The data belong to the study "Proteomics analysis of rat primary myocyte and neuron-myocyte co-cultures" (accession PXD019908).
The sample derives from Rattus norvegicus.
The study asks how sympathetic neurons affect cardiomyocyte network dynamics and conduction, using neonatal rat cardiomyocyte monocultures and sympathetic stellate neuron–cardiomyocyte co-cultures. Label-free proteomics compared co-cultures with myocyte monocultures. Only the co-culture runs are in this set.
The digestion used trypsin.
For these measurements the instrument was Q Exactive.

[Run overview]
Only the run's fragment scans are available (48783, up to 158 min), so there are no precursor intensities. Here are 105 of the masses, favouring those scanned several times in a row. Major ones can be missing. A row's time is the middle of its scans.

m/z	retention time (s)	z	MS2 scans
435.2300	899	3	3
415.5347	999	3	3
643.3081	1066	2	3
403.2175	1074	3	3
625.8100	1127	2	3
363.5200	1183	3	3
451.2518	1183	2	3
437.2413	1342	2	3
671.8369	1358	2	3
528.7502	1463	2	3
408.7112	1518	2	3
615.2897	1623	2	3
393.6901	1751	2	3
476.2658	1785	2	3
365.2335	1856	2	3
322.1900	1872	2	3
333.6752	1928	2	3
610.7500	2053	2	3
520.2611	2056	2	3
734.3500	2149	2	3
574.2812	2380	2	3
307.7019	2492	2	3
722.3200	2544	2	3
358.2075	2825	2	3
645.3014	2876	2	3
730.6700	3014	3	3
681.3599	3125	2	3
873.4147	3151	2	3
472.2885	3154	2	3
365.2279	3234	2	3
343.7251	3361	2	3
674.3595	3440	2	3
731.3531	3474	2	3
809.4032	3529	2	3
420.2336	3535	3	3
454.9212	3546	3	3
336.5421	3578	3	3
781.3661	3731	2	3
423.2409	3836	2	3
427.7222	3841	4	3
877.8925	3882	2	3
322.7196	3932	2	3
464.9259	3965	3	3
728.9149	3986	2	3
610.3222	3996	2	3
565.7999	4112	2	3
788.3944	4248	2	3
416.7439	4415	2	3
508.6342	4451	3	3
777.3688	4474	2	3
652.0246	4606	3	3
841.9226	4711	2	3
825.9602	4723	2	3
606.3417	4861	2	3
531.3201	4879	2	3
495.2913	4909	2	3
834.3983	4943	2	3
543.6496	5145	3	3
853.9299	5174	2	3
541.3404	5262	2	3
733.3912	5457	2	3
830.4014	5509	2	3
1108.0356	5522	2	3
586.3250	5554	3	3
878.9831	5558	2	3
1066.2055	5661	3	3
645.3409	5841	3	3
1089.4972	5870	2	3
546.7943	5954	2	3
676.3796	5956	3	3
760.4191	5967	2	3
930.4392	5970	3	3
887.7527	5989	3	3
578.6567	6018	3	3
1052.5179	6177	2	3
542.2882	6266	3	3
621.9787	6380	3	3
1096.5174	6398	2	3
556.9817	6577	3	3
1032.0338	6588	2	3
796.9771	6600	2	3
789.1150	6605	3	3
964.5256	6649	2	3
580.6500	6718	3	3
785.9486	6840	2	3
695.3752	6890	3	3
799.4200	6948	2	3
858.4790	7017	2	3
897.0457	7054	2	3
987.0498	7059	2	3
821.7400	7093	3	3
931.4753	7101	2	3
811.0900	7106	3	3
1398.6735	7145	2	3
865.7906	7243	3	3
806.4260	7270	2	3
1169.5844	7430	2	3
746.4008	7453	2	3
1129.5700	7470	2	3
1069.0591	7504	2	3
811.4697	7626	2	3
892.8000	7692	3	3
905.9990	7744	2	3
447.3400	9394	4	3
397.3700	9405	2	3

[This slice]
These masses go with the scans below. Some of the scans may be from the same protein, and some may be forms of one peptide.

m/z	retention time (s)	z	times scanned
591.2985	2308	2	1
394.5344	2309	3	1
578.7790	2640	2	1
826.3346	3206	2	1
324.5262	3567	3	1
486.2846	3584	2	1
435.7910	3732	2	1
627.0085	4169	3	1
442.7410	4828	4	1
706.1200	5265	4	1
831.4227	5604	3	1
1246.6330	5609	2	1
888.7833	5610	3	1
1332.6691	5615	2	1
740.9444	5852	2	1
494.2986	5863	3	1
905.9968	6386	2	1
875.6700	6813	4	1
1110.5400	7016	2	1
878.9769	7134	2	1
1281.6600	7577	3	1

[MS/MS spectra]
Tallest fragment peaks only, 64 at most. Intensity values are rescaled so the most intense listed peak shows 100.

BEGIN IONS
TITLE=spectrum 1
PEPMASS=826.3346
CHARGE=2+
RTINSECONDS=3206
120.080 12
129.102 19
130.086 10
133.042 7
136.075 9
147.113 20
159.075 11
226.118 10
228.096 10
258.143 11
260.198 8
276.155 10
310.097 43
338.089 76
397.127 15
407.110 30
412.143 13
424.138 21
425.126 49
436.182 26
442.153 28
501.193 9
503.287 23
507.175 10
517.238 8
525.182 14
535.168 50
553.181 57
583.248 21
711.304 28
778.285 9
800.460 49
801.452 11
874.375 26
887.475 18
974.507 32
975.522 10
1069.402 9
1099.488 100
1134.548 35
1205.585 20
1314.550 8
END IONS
Match: C[Pyro-carbamidomethyl]GHSQPQYGAFC[Carbamidomethyl]EK (prob. 70%) or other (prob. 30%)
Assigned peaks:
120.080 → imm F
129.102 → y1-H2O
130.086 → y1-NH3
133.042 → imm C(cam)
136.075 → imm Y
147.113 → y1
226.118 → int. QP
258.143 → y2-H2O
276.155 → y2
310.097 → a3
338.089 → b3
397.127 → a4
407.110 → b4-H2O
425.126 → b4
436.182 → y3
517.238 → int. QPQY
525.182 → a5
535.168 → b5-H2O
553.181 → b5
583.248 → y4
711.304 → y6
778.285 → b7
874.375 → y7
1069.402 → b10
1099.488 → y9
1314.550 → y11

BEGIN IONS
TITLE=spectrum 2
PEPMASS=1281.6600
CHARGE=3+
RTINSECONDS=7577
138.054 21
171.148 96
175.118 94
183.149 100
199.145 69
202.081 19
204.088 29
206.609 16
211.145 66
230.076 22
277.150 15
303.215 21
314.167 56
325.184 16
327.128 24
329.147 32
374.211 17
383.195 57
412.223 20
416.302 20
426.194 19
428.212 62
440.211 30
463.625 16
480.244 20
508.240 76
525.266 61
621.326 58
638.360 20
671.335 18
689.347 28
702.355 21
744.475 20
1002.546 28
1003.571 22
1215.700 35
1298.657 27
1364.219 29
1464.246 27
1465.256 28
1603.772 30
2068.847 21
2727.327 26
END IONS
Match: VVDNPIYLSDMGAALTGAESHELQDVLEETNILKR selected as M+2 (prob. 90%)
Assigned peaks:
171.148 → a2
175.118 → y1
183.149 → int. PI-CO
199.145 → b2
202.081 → int. DN-CO
211.145 → int. PI
230.076 → int. DN
303.215 → y2
314.167 → b3
327.128 → int. DNP
329.147 → int. VDN
374.211 → int. PIY
416.302 → y3
428.212 → b4
508.240 → b5-NH3
525.266 → b5
621.326 → b6-NH3
638.360 → b6
744.475 → y6
1002.546 → y8
1464.246 → y27++

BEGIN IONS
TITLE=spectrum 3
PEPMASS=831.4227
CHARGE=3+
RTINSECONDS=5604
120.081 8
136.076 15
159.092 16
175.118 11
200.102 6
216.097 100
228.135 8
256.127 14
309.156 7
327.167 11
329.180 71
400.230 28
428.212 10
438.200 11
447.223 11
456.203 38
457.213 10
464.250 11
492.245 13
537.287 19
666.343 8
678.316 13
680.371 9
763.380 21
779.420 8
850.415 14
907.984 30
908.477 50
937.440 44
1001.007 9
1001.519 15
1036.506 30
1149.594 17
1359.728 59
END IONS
Match: TNLYWPGTAEPLLVSSPEHPQR (prob. 99%)
Assigned peaks:
136.076 → imm Y
159.092 → imm W
175.118 → y1
216.097 → b2
228.135 → int. NL
256.127 → int. PGT
327.167 → int. PGTA
329.180 → b3
400.230 → y3
456.203 → int. PGTAE
464.250 → a4
492.245 → b4
537.287 → y4
678.316 → b5
680.371 → y12++
763.380 → y6
850.415 → y7
907.984 → y17++
937.440 → y8
1001.007 → y18++
1036.506 → y9
1149.594 → y10
1359.728 → y12

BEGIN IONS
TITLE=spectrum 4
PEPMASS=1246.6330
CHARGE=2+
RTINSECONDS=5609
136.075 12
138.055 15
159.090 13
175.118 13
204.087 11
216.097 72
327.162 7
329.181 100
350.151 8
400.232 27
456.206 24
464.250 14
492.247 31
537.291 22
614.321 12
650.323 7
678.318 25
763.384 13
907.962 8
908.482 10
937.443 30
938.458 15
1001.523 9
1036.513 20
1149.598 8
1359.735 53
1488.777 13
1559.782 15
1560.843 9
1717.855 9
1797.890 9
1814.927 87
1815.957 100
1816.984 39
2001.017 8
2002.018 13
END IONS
The same neutral mass as scan 3, in a different charge state and at about the same time. Shared peaks include scan 3's y1, y3, y4, y6, y8, y9, y10 and y12.
Match: TNLYWPGTAEPLLVSSPEHPQR (prob. 99%)
Assigned peaks:
136.075 → imm Y
159.090 → imm W
175.118 → y1
216.097 → b2
329.181 → b3
350.151 → int. YW
400.232 → y3
456.206 → int. PGTAE
464.250 → a4
492.247 → b4
537.291 → y4
678.318 → b5
763.384 → y6
907.962 → y17++
937.443 → y8
1036.513 → y9
1149.598 → y10
1359.735 → y12
1488.777 → y13
1797.890 → y17-NH3
1814.927 → y17
2001.017 → y18
2002.018 → y18 isotope

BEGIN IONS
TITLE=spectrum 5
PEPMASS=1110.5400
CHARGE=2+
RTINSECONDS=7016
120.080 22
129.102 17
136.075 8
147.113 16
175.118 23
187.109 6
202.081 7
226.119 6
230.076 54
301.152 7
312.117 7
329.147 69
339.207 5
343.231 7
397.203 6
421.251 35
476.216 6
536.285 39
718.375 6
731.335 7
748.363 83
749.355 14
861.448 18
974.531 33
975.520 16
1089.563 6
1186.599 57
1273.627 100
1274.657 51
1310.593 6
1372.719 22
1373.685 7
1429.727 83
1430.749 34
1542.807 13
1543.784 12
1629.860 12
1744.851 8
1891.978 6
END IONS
Match: NDVFDSLGVSPDLLPDDFVR (prob. 99%)
Assigned peaks:
120.080 → imm F
175.118 → y1
187.109 → int. VS
202.081 → a2
230.076 → b2
301.152 → a3
312.117 → b3-NH3
329.147 → b3
421.251 → y3
476.216 → b4
536.285 → y4
731.335 → y6-NH3
748.363 → y6
861.448 → y7
974.531 → y8
1089.563 → y9
1186.599 → y10
1273.627 → y11
1372.719 → y12
1429.727 → y13
1542.807 → y14
1629.860 → y15
1744.851 → y16
1891.978 → y17

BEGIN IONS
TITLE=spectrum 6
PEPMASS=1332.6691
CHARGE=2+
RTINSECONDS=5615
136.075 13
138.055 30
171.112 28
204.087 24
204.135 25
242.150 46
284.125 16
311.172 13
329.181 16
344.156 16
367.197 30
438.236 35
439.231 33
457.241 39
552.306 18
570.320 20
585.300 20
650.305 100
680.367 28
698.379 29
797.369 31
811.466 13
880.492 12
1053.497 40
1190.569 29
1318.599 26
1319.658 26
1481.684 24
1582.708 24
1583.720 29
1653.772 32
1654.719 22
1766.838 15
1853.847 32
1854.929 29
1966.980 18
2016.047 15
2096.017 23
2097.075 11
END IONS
Match: LGALSGAGALSLATYGAHGAQFPDAYGK (prob. 98%)
Assigned peaks:
136.075 → imm Y
171.112 → b2
204.135 → y2
242.150 → b3
284.125 → int. PDA
329.181 → int. GALS
367.197 → y3
438.236 → y4
552.306 → b7-H2O
570.320 → b7
650.305 → y6
680.367 → b9-H2O
698.379 → b9
797.369 → y7
811.466 → b10
880.492 → b11-H2O
1053.497 → y10
1190.569 → y11
1318.599 → y13
1481.684 → y14
1582.708 → y15
1583.720 → y15 isotope
1653.772 → y16
1766.838 → y17
1853.847 → y18
1966.980 → y19

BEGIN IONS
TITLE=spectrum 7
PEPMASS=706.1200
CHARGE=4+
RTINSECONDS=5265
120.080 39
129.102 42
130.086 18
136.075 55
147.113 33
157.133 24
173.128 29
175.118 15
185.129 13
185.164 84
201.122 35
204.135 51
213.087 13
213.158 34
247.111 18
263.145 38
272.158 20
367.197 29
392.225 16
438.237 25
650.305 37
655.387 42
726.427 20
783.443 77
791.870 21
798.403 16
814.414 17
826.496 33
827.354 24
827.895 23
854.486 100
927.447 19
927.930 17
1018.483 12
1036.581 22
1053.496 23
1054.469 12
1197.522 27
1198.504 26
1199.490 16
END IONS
Match: RLGALSGAGALSLATYGAHGAQFPDAYGK selected as M+1 (prob. 90%)
Assigned peaks:
120.080 → imm F
129.102 → y1-H2O
130.086 → y1-NH3
136.075 → imm Y
147.113 → y1
157.133 → int. AL-CO
173.128 → int. LS-CO
185.129 → int. AL
201.122 → int. LS
204.135 → y2
213.087 → int. PD
272.158 → int. ALS
367.197 → y3
392.225 → b9++
438.237 → y4
650.305 → y6
655.387 → b7
726.427 → b8
783.443 → b9
791.870 → y15++
854.486 → b10
927.447 → y18++
1036.581 → b12-H2O
1053.496 → y10

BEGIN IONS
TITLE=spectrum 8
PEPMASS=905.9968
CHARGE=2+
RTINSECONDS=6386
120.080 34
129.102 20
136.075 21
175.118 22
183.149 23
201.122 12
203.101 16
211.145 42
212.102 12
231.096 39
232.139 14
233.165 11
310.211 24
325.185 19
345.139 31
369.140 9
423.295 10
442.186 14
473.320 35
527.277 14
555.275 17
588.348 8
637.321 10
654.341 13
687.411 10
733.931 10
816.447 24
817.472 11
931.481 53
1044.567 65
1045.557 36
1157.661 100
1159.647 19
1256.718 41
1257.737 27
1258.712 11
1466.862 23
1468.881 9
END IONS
Match: TENPLVLIDEVDKIGR (prob. 99%)
Assigned peaks:
175.118 → y1
183.149 → int. PL-CO
203.101 → a2
211.145 → int. PL
212.102 → int. NP
231.096 → b2
232.139 → y2
310.211 → int. PLV
325.185 → int. NPL
345.139 → b3
423.295 → int. PLVL
442.186 → b4
473.320 → y4
527.277 → a5
555.275 → b5
588.348 → y5
637.321 → b6-NH3
654.341 → b6
687.411 → y6
733.931 → y13++
816.447 → y7
931.481 → y8
1044.567 → y9
1157.661 → y10
1256.718 → y11
1466.862 → y13

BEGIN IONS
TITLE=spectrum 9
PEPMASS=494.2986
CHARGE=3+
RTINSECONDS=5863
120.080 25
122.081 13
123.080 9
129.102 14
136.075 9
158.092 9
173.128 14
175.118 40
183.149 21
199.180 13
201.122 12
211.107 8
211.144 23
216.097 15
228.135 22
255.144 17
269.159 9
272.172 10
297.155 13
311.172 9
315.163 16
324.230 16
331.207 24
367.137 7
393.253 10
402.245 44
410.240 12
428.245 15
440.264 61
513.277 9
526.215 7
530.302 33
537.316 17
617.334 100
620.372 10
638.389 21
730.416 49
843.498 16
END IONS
Match: VQSLPLLLSQAGVR (prob. 99%)
Assigned peaks:
158.092 → y1-NH3
173.128 → int. SL-CO
175.118 → y1
183.149 → int. LP-CO
201.122 → int. SL
211.107 → b2-NH3
211.144 → int. LP
216.097 → int. QS
228.135 → b2
297.155 → b3-H2O
315.163 → b3
324.230 → int. LPL
331.207 → y3
402.245 → y4
410.240 → b4-H2O
428.245 → b4
513.277 → y5-NH3
530.302 → y5
617.334 → y6
620.372 → b6-H2O
638.389 → b6
730.416 → y7
843.498 → y8

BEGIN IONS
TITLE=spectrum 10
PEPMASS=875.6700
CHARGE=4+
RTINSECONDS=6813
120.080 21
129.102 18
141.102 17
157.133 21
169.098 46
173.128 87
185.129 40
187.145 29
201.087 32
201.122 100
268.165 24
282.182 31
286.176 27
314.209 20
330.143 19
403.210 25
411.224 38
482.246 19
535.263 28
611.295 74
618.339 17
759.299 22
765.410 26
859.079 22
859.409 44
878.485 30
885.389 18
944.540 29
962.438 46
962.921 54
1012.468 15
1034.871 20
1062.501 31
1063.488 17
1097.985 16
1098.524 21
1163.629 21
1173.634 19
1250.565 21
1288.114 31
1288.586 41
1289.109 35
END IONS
Match: SLLPALEAEPPWATVFSSQ[Deamidated]SHHEVTMSYPMR (prob. 60%) or SLLPALEAEPPWATVFSSQSHHEVTMSYPMR selected as M+1 (prob. 20%) or other (prob. 20%)
A deamidated peptide is hard to tell from a heavier isotope of the unmodified one.
Assigned peaks for the first candidate:
120.080 → imm F
173.128 → a2
201.122 → b2
282.182 → int. LPA
314.209 → b3
403.210 → y3
411.224 → int. PALE
859.409 → y22+++
885.389 → y7
962.921 → y16++
1012.468 → y17++
1250.565 → y10
1288.586 → y22++

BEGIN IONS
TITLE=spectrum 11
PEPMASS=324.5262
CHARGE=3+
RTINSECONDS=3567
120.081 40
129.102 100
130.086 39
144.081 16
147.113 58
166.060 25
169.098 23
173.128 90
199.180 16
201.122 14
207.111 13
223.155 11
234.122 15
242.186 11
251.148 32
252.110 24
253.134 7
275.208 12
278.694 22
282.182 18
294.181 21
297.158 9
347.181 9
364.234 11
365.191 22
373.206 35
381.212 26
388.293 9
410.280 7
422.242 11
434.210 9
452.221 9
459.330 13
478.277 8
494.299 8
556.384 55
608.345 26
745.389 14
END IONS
Match: LIHNLSFK (prob. 99%)
Assigned peaks:
120.081 → imm F
129.102 → y1-H2O
130.086 → y1-NH3
147.113 → y1
199.180 → a2
294.181 → y2
364.234 → b3
365.191 → int. IHN
373.206 → y6++
381.212 → y3
478.277 → b4
494.299 → y4
608.345 → y5
745.389 → y6

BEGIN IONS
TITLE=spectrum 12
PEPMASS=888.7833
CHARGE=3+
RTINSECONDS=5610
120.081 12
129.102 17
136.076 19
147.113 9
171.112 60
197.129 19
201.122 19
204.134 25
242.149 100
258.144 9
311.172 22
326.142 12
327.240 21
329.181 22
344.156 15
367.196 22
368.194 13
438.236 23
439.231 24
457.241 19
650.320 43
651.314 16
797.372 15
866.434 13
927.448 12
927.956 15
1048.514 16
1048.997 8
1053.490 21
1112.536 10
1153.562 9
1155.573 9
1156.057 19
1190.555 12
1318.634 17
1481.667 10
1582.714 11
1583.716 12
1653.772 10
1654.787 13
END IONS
The same neutral mass as scan 6, in a different charge state and at about the same time. The peaks in common include scan 6's y4, y6, y7, y10, y11, y14, y15 and y16.
Match: LGALSGAGALSLATYGAHGAQFPDAYGK (prob. 99%)
Assigned peaks:
120.081 → imm F
129.102 → y1-H2O
136.076 → imm Y
147.113 → y1
171.112 → b2
201.122 → int. LS
204.134 → y2
242.149 → b3
258.144 → int. LSG
329.181 → int. GALS
367.196 → y3
438.236 → y4
650.320 → y6
797.372 → y7
927.448 → y18++
927.956 → y18++ isotope
1053.490 → y10
1155.573 → y24++
1190.555 → y11
1318.634 → y13
1481.667 → y14
1582.714 → y15
1583.716 → y15 isotope
1653.772 → y16
1654.787 → y16 isotope

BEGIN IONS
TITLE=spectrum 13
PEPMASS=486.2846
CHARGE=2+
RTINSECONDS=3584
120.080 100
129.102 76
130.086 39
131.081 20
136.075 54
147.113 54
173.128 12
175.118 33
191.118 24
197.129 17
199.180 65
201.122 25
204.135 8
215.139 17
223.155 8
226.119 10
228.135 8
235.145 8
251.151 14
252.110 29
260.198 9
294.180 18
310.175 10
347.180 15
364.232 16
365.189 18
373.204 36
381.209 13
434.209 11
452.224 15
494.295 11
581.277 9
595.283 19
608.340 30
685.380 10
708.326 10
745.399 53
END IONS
The same neutral mass as scan 11, in a different charge state and at about the same time. The peaks in common include that scan's b3, y1, y2, y3, y4, y5, y6 and y6++.
Match: LIHNLSFK (prob. 99%)
Assigned peaks:
120.080 → imm F
129.102 → y1-H2O
130.086 → y1-NH3
147.113 → y1
173.128 → int. LS-CO
199.180 → a2
201.122 → int. LS
223.155 → int. IH-CO
228.135 → int. NL
251.151 → int. IH
252.110 → int. HN
294.180 → y2
364.232 → b3
365.189 → int. IHN
373.204 → y6++
381.209 → y3
452.224 → int. HNLS
494.295 → y4
608.340 → y5
745.399 → y6

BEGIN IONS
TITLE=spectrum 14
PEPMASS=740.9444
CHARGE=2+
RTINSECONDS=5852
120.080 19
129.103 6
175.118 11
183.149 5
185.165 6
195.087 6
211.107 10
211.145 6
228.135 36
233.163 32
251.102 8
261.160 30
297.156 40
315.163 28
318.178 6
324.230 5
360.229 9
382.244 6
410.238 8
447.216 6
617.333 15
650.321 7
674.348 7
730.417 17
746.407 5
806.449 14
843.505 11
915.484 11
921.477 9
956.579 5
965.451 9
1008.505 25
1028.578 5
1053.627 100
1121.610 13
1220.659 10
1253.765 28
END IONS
Same neutral mass as scan 9, at another charge and at about the same time. Recurring here: that scan's b2, b3, y1, y6, y7 and y8.
Match: VQSLPLLLSQAGVR (prob. 99%)
Assigned peaks:
175.118 → y1
183.149 → int. LP-CO
211.107 → b2-NH3
211.145 → int. LP
228.135 → b2
297.156 → b3-H2O
315.163 → b3
410.238 → b4-H2O
617.333 → y6
730.417 → y7
843.505 → y8
956.579 → y9
1053.627 → y10
1253.765 → y12
Looks chimeric with: GHLDNISNNLLIGAINIENGK (3+), giving b2 195.087, y3 318.178, y4 447.216, b6 650.321, y9 915.484

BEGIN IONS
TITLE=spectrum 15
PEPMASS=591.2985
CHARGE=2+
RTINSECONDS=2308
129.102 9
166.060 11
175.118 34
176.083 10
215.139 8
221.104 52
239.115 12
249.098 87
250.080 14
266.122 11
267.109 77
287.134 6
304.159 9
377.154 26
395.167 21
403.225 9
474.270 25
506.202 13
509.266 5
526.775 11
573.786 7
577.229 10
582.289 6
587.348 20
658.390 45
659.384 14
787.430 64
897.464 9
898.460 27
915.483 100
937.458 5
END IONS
Match: EHQEALAVER (prob. 99%)
Assigned peaks:
175.118 → y1
239.115 → a2
249.098 → b2-H2O
266.122 → int. HQ
267.109 → b2
287.134 → y2-NH3
304.159 → y2
377.154 → b3-H2O
395.167 → b3
403.225 → y3
474.270 → y4
506.202 → b4-H2O
526.775 → y9++
577.229 → b5-H2O
582.289 → parent-H2O++
587.348 → y5
658.390 → y6
787.430 → y7
897.464 → y8-H2O
898.460 → y8-NH3
915.483 → y8

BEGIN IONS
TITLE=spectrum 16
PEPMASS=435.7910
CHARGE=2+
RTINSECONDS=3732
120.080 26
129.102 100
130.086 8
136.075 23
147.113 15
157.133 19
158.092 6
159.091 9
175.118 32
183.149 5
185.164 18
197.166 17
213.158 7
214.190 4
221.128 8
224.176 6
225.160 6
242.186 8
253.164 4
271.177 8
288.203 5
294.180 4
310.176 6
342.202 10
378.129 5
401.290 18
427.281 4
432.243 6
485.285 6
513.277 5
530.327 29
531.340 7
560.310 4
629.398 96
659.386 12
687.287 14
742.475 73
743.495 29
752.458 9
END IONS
Match: KLVELLR (prob. 98%)
Assigned peaks:
158.092 → y1-NH3
175.118 → y1
185.164 → int. LV-CO
213.158 → int. LV
214.190 → a2
224.176 → b2-H2O
225.160 → b2-NH3
242.186 → b2
271.177 → y2-NH3
288.203 → y2
342.202 → int. LVE
401.290 → y3
427.281 → parent-NH3++
530.327 → y4
629.398 → y5
742.475 → y6

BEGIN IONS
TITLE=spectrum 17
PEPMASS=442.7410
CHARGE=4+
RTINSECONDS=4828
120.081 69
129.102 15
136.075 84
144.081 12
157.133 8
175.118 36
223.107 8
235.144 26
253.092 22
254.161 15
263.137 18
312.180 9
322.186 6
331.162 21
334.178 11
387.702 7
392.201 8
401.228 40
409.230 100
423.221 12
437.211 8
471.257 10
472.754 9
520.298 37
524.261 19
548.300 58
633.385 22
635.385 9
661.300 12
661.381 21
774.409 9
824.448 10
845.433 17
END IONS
Match: RPFFLYVALHDPHR (prob. 99%)
Assigned peaks:
120.081 → imm F
136.075 → imm Y
175.118 → y1
235.144 → int. YV-CO
253.092 → int. HD
254.161 → b2
263.137 → int. YV
312.180 → y2
322.186 → b5-H2O++
331.162 → y5++
334.178 → int. YVA
387.702 → y6++
392.201 → y3-NH3
401.228 → b3
409.230 → y3
423.221 → y7++
437.211 → int. ALHD
472.754 → y8++
520.298 → a4
524.261 → y4
548.300 → b4
633.385 → a5
661.381 → b5
774.409 → y6
824.448 → b6
845.433 → y7

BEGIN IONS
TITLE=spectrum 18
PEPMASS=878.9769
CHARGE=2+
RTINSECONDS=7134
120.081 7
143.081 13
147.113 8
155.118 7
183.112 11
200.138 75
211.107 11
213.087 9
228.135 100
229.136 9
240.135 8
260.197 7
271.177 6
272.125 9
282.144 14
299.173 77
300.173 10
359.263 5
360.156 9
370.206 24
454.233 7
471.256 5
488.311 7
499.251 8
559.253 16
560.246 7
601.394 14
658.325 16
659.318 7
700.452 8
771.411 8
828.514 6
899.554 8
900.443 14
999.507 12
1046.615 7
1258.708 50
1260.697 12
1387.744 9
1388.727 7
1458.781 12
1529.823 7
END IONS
Match: NLAAEPDFAQVLEVLK (prob. 99%)
Assigned peaks:
120.081 → imm F
143.081 → int. AA
147.113 → y1
200.138 → a2
211.107 → b2-NH3
213.087 → int. PD
228.135 → b2
260.197 → y2
271.177 → a3
272.125 → int. AAE
282.144 → b3-NH3
299.173 → b3
359.263 → y3
360.156 → int. PDF
370.206 → b4
471.256 → a5
488.311 → y4
499.251 → b5
559.253 → int. PDFAQ
601.394 → y5
658.325 → int. PDFAQV
700.452 → y6
828.514 → y7
899.554 → y8
1046.615 → y9
1258.708 → y11
1387.744 → y12
1458.781 → y13
1529.823 → y14

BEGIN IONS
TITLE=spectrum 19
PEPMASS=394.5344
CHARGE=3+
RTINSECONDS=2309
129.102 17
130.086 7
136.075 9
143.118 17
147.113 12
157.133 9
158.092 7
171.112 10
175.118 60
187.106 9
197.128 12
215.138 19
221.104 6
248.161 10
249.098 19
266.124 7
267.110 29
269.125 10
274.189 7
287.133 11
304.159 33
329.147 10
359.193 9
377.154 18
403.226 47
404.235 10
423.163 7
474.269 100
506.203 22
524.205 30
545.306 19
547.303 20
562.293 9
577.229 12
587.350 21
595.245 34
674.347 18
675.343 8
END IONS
Same neutral mass as scan 15, at another charge and at about the same time. Recurring here: scan 15's b2, y1, y2, y3, y4 and y5.
Match: EHQEALAVER (prob. 99%)
Assigned peaks:
143.118 → int. AV-CO
158.092 → y1-NH3
171.112 → int. AV
175.118 → y1
249.098 → b2-H2O
266.124 → int. HQ
267.110 → b2
287.133 → y2-NH3
304.159 → y2
329.147 → int. QEA
377.154 → b3-H2O
403.226 → y3
474.269 → y4
506.203 → b4-H2O
524.205 → b4
577.229 → b5-H2O
587.350 → y5
595.245 → b5

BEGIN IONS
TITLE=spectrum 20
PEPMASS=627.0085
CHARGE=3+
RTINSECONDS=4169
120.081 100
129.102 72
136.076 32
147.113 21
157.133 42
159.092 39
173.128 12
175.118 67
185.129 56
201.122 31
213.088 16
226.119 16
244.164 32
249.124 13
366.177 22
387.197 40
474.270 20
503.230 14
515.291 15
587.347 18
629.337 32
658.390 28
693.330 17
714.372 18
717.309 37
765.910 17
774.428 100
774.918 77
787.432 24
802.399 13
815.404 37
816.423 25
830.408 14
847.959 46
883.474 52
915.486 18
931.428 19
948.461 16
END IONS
Compared with scan 15, the neutral mass is about 697.42 Da heavier. The peaks in common include that scan's y1, y4, y5, y6, y7 and y8.
Match: IAFPLREHQEALAVER (prob. 99%)
Assigned peaks:
120.081 → imm F
157.133 → a2
175.118 → y1
185.129 → b2
474.270 → y4
587.347 → y5
658.390 → y6
765.910 → y13-NH3++
774.428 → y13++
787.432 → y7
847.959 → y14++
883.474 → y15++
915.486 → y8
Looks chimeric with: DLHHVDVDKTEVSLVWNKPDR (4+), giving b3 366.177, y3 387.197, y4 515.291, y5 629.337, b8 931.428

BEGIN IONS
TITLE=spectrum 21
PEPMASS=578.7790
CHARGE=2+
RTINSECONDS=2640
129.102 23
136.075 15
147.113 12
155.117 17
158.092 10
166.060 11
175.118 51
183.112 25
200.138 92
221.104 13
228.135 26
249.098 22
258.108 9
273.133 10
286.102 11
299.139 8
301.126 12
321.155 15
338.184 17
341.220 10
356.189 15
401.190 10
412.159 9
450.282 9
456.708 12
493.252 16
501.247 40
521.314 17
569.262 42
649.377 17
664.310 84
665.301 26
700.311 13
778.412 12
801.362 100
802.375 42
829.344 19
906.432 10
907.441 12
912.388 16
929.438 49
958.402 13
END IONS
Match: NLQHYYYR (prob. 99%)
Assigned peaks:
136.075 → imm Y
158.092 → y1-NH3
175.118 → y1
200.138 → a2
228.135 → b2
321.155 → y2-NH3
338.184 → y2
356.189 → b3
401.190 → y5++
456.708 → y6-NH3++
493.252 → b4
501.247 → y3
664.310 → y4
801.362 → y5
912.388 → y6-NH3
929.438 → y6
Looks chimeric with: RPAEDMEEEQAFKR (3+), giving y3 450.282, y5 649.377, b6 700.311, b8 958.402

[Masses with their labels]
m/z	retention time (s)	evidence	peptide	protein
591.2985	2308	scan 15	EHQEALAVER	Lonp1
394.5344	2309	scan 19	EHQEALAVER	Lonp1
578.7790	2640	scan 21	NLQHYYYR	Sgsh
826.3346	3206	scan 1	C[Pyro-carbamidomethyl]GHSQPQYGAFC[Carbamidomethyl]EK (uncertain)	Sgsh, if the peptide is right
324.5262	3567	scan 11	LIHNLSFK	Sgsh
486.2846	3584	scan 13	LIHNLSFK	Sgsh
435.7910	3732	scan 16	KLVELLR	Lonp1 (or a close relative)
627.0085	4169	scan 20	IAFPLREHQEALAVER	Lonp1
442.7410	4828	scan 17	RPFFLYVALHDPHR	Sgsh
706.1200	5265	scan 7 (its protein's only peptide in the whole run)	RLGALSGAGALSLATYGAHGAQFPDAYGK selected as M+1	Transmembrane protein 256 (A6HFU5) (rests on one peptide)
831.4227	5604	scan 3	TNLYWPGTAEPLLVSSPEHPQR	Sgsh
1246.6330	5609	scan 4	TNLYWPGTAEPLLVSSPEHPQR	Sgsh
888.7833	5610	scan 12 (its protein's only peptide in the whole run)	LGALSGAGALSLATYGAHGAQFPDAYGK	Transmembrane protein 256 (A6HFU5) (rests on one peptide)
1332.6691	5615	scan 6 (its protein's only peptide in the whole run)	LGALSGAGALSLATYGAHGAQFPDAYGK	Transmembrane protein 256 (A6HFU5) (rests on one peptide)
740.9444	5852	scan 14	VQSLPLLLSQAGVR	Sgsh
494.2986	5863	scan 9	VQSLPLLLSQAGVR	Sgsh
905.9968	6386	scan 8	TENPLVLIDEVDKIGR	Lonp1
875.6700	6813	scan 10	SLLPALEAEPPWATVFSSQ[Deamidated]SHHEVTMSYPMR (uncertain)	Sgsh, if the peptide is right
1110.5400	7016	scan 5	NDVFDSLGVSPDLLPDDFVR	Sae1
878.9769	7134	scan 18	NLAAEPDFAQVLEVLK	Sgsh
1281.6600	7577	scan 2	VVDNPIYLSDMGAALTGAESHELQDVLEETNILKR selected as M+2	Lonp1

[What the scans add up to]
- Scans 2, 8, 15, 16, 19 and 20: 5 peptides of Lon protease homolog, mitochondrial (Lonp1, Q924S5). These scans cover residues 136-142, 314-348, 572-587 and 935-950 of its 950 residues. 1 of the peptides could also come from a close relative.
- Scans 3, 4, 9, 11, 13, 14, 17, 18 and 21: 6 peptides of N-sulfoglucosamine sulfohydrolase (Sgsh, A0A8I5ZZ84). These scans cover residues 104-117, 169-182, 283-304, 386-393, 426-433 and 450-465 of its 502 residues. Scans 1 and 10 may belong here too.
- Scans 6, 7 and 12: 2 peptides of Transmembrane protein 256 (RGD1563438_predicted, A6HFU5). These scans cover residues 10-38 of its 87 residues.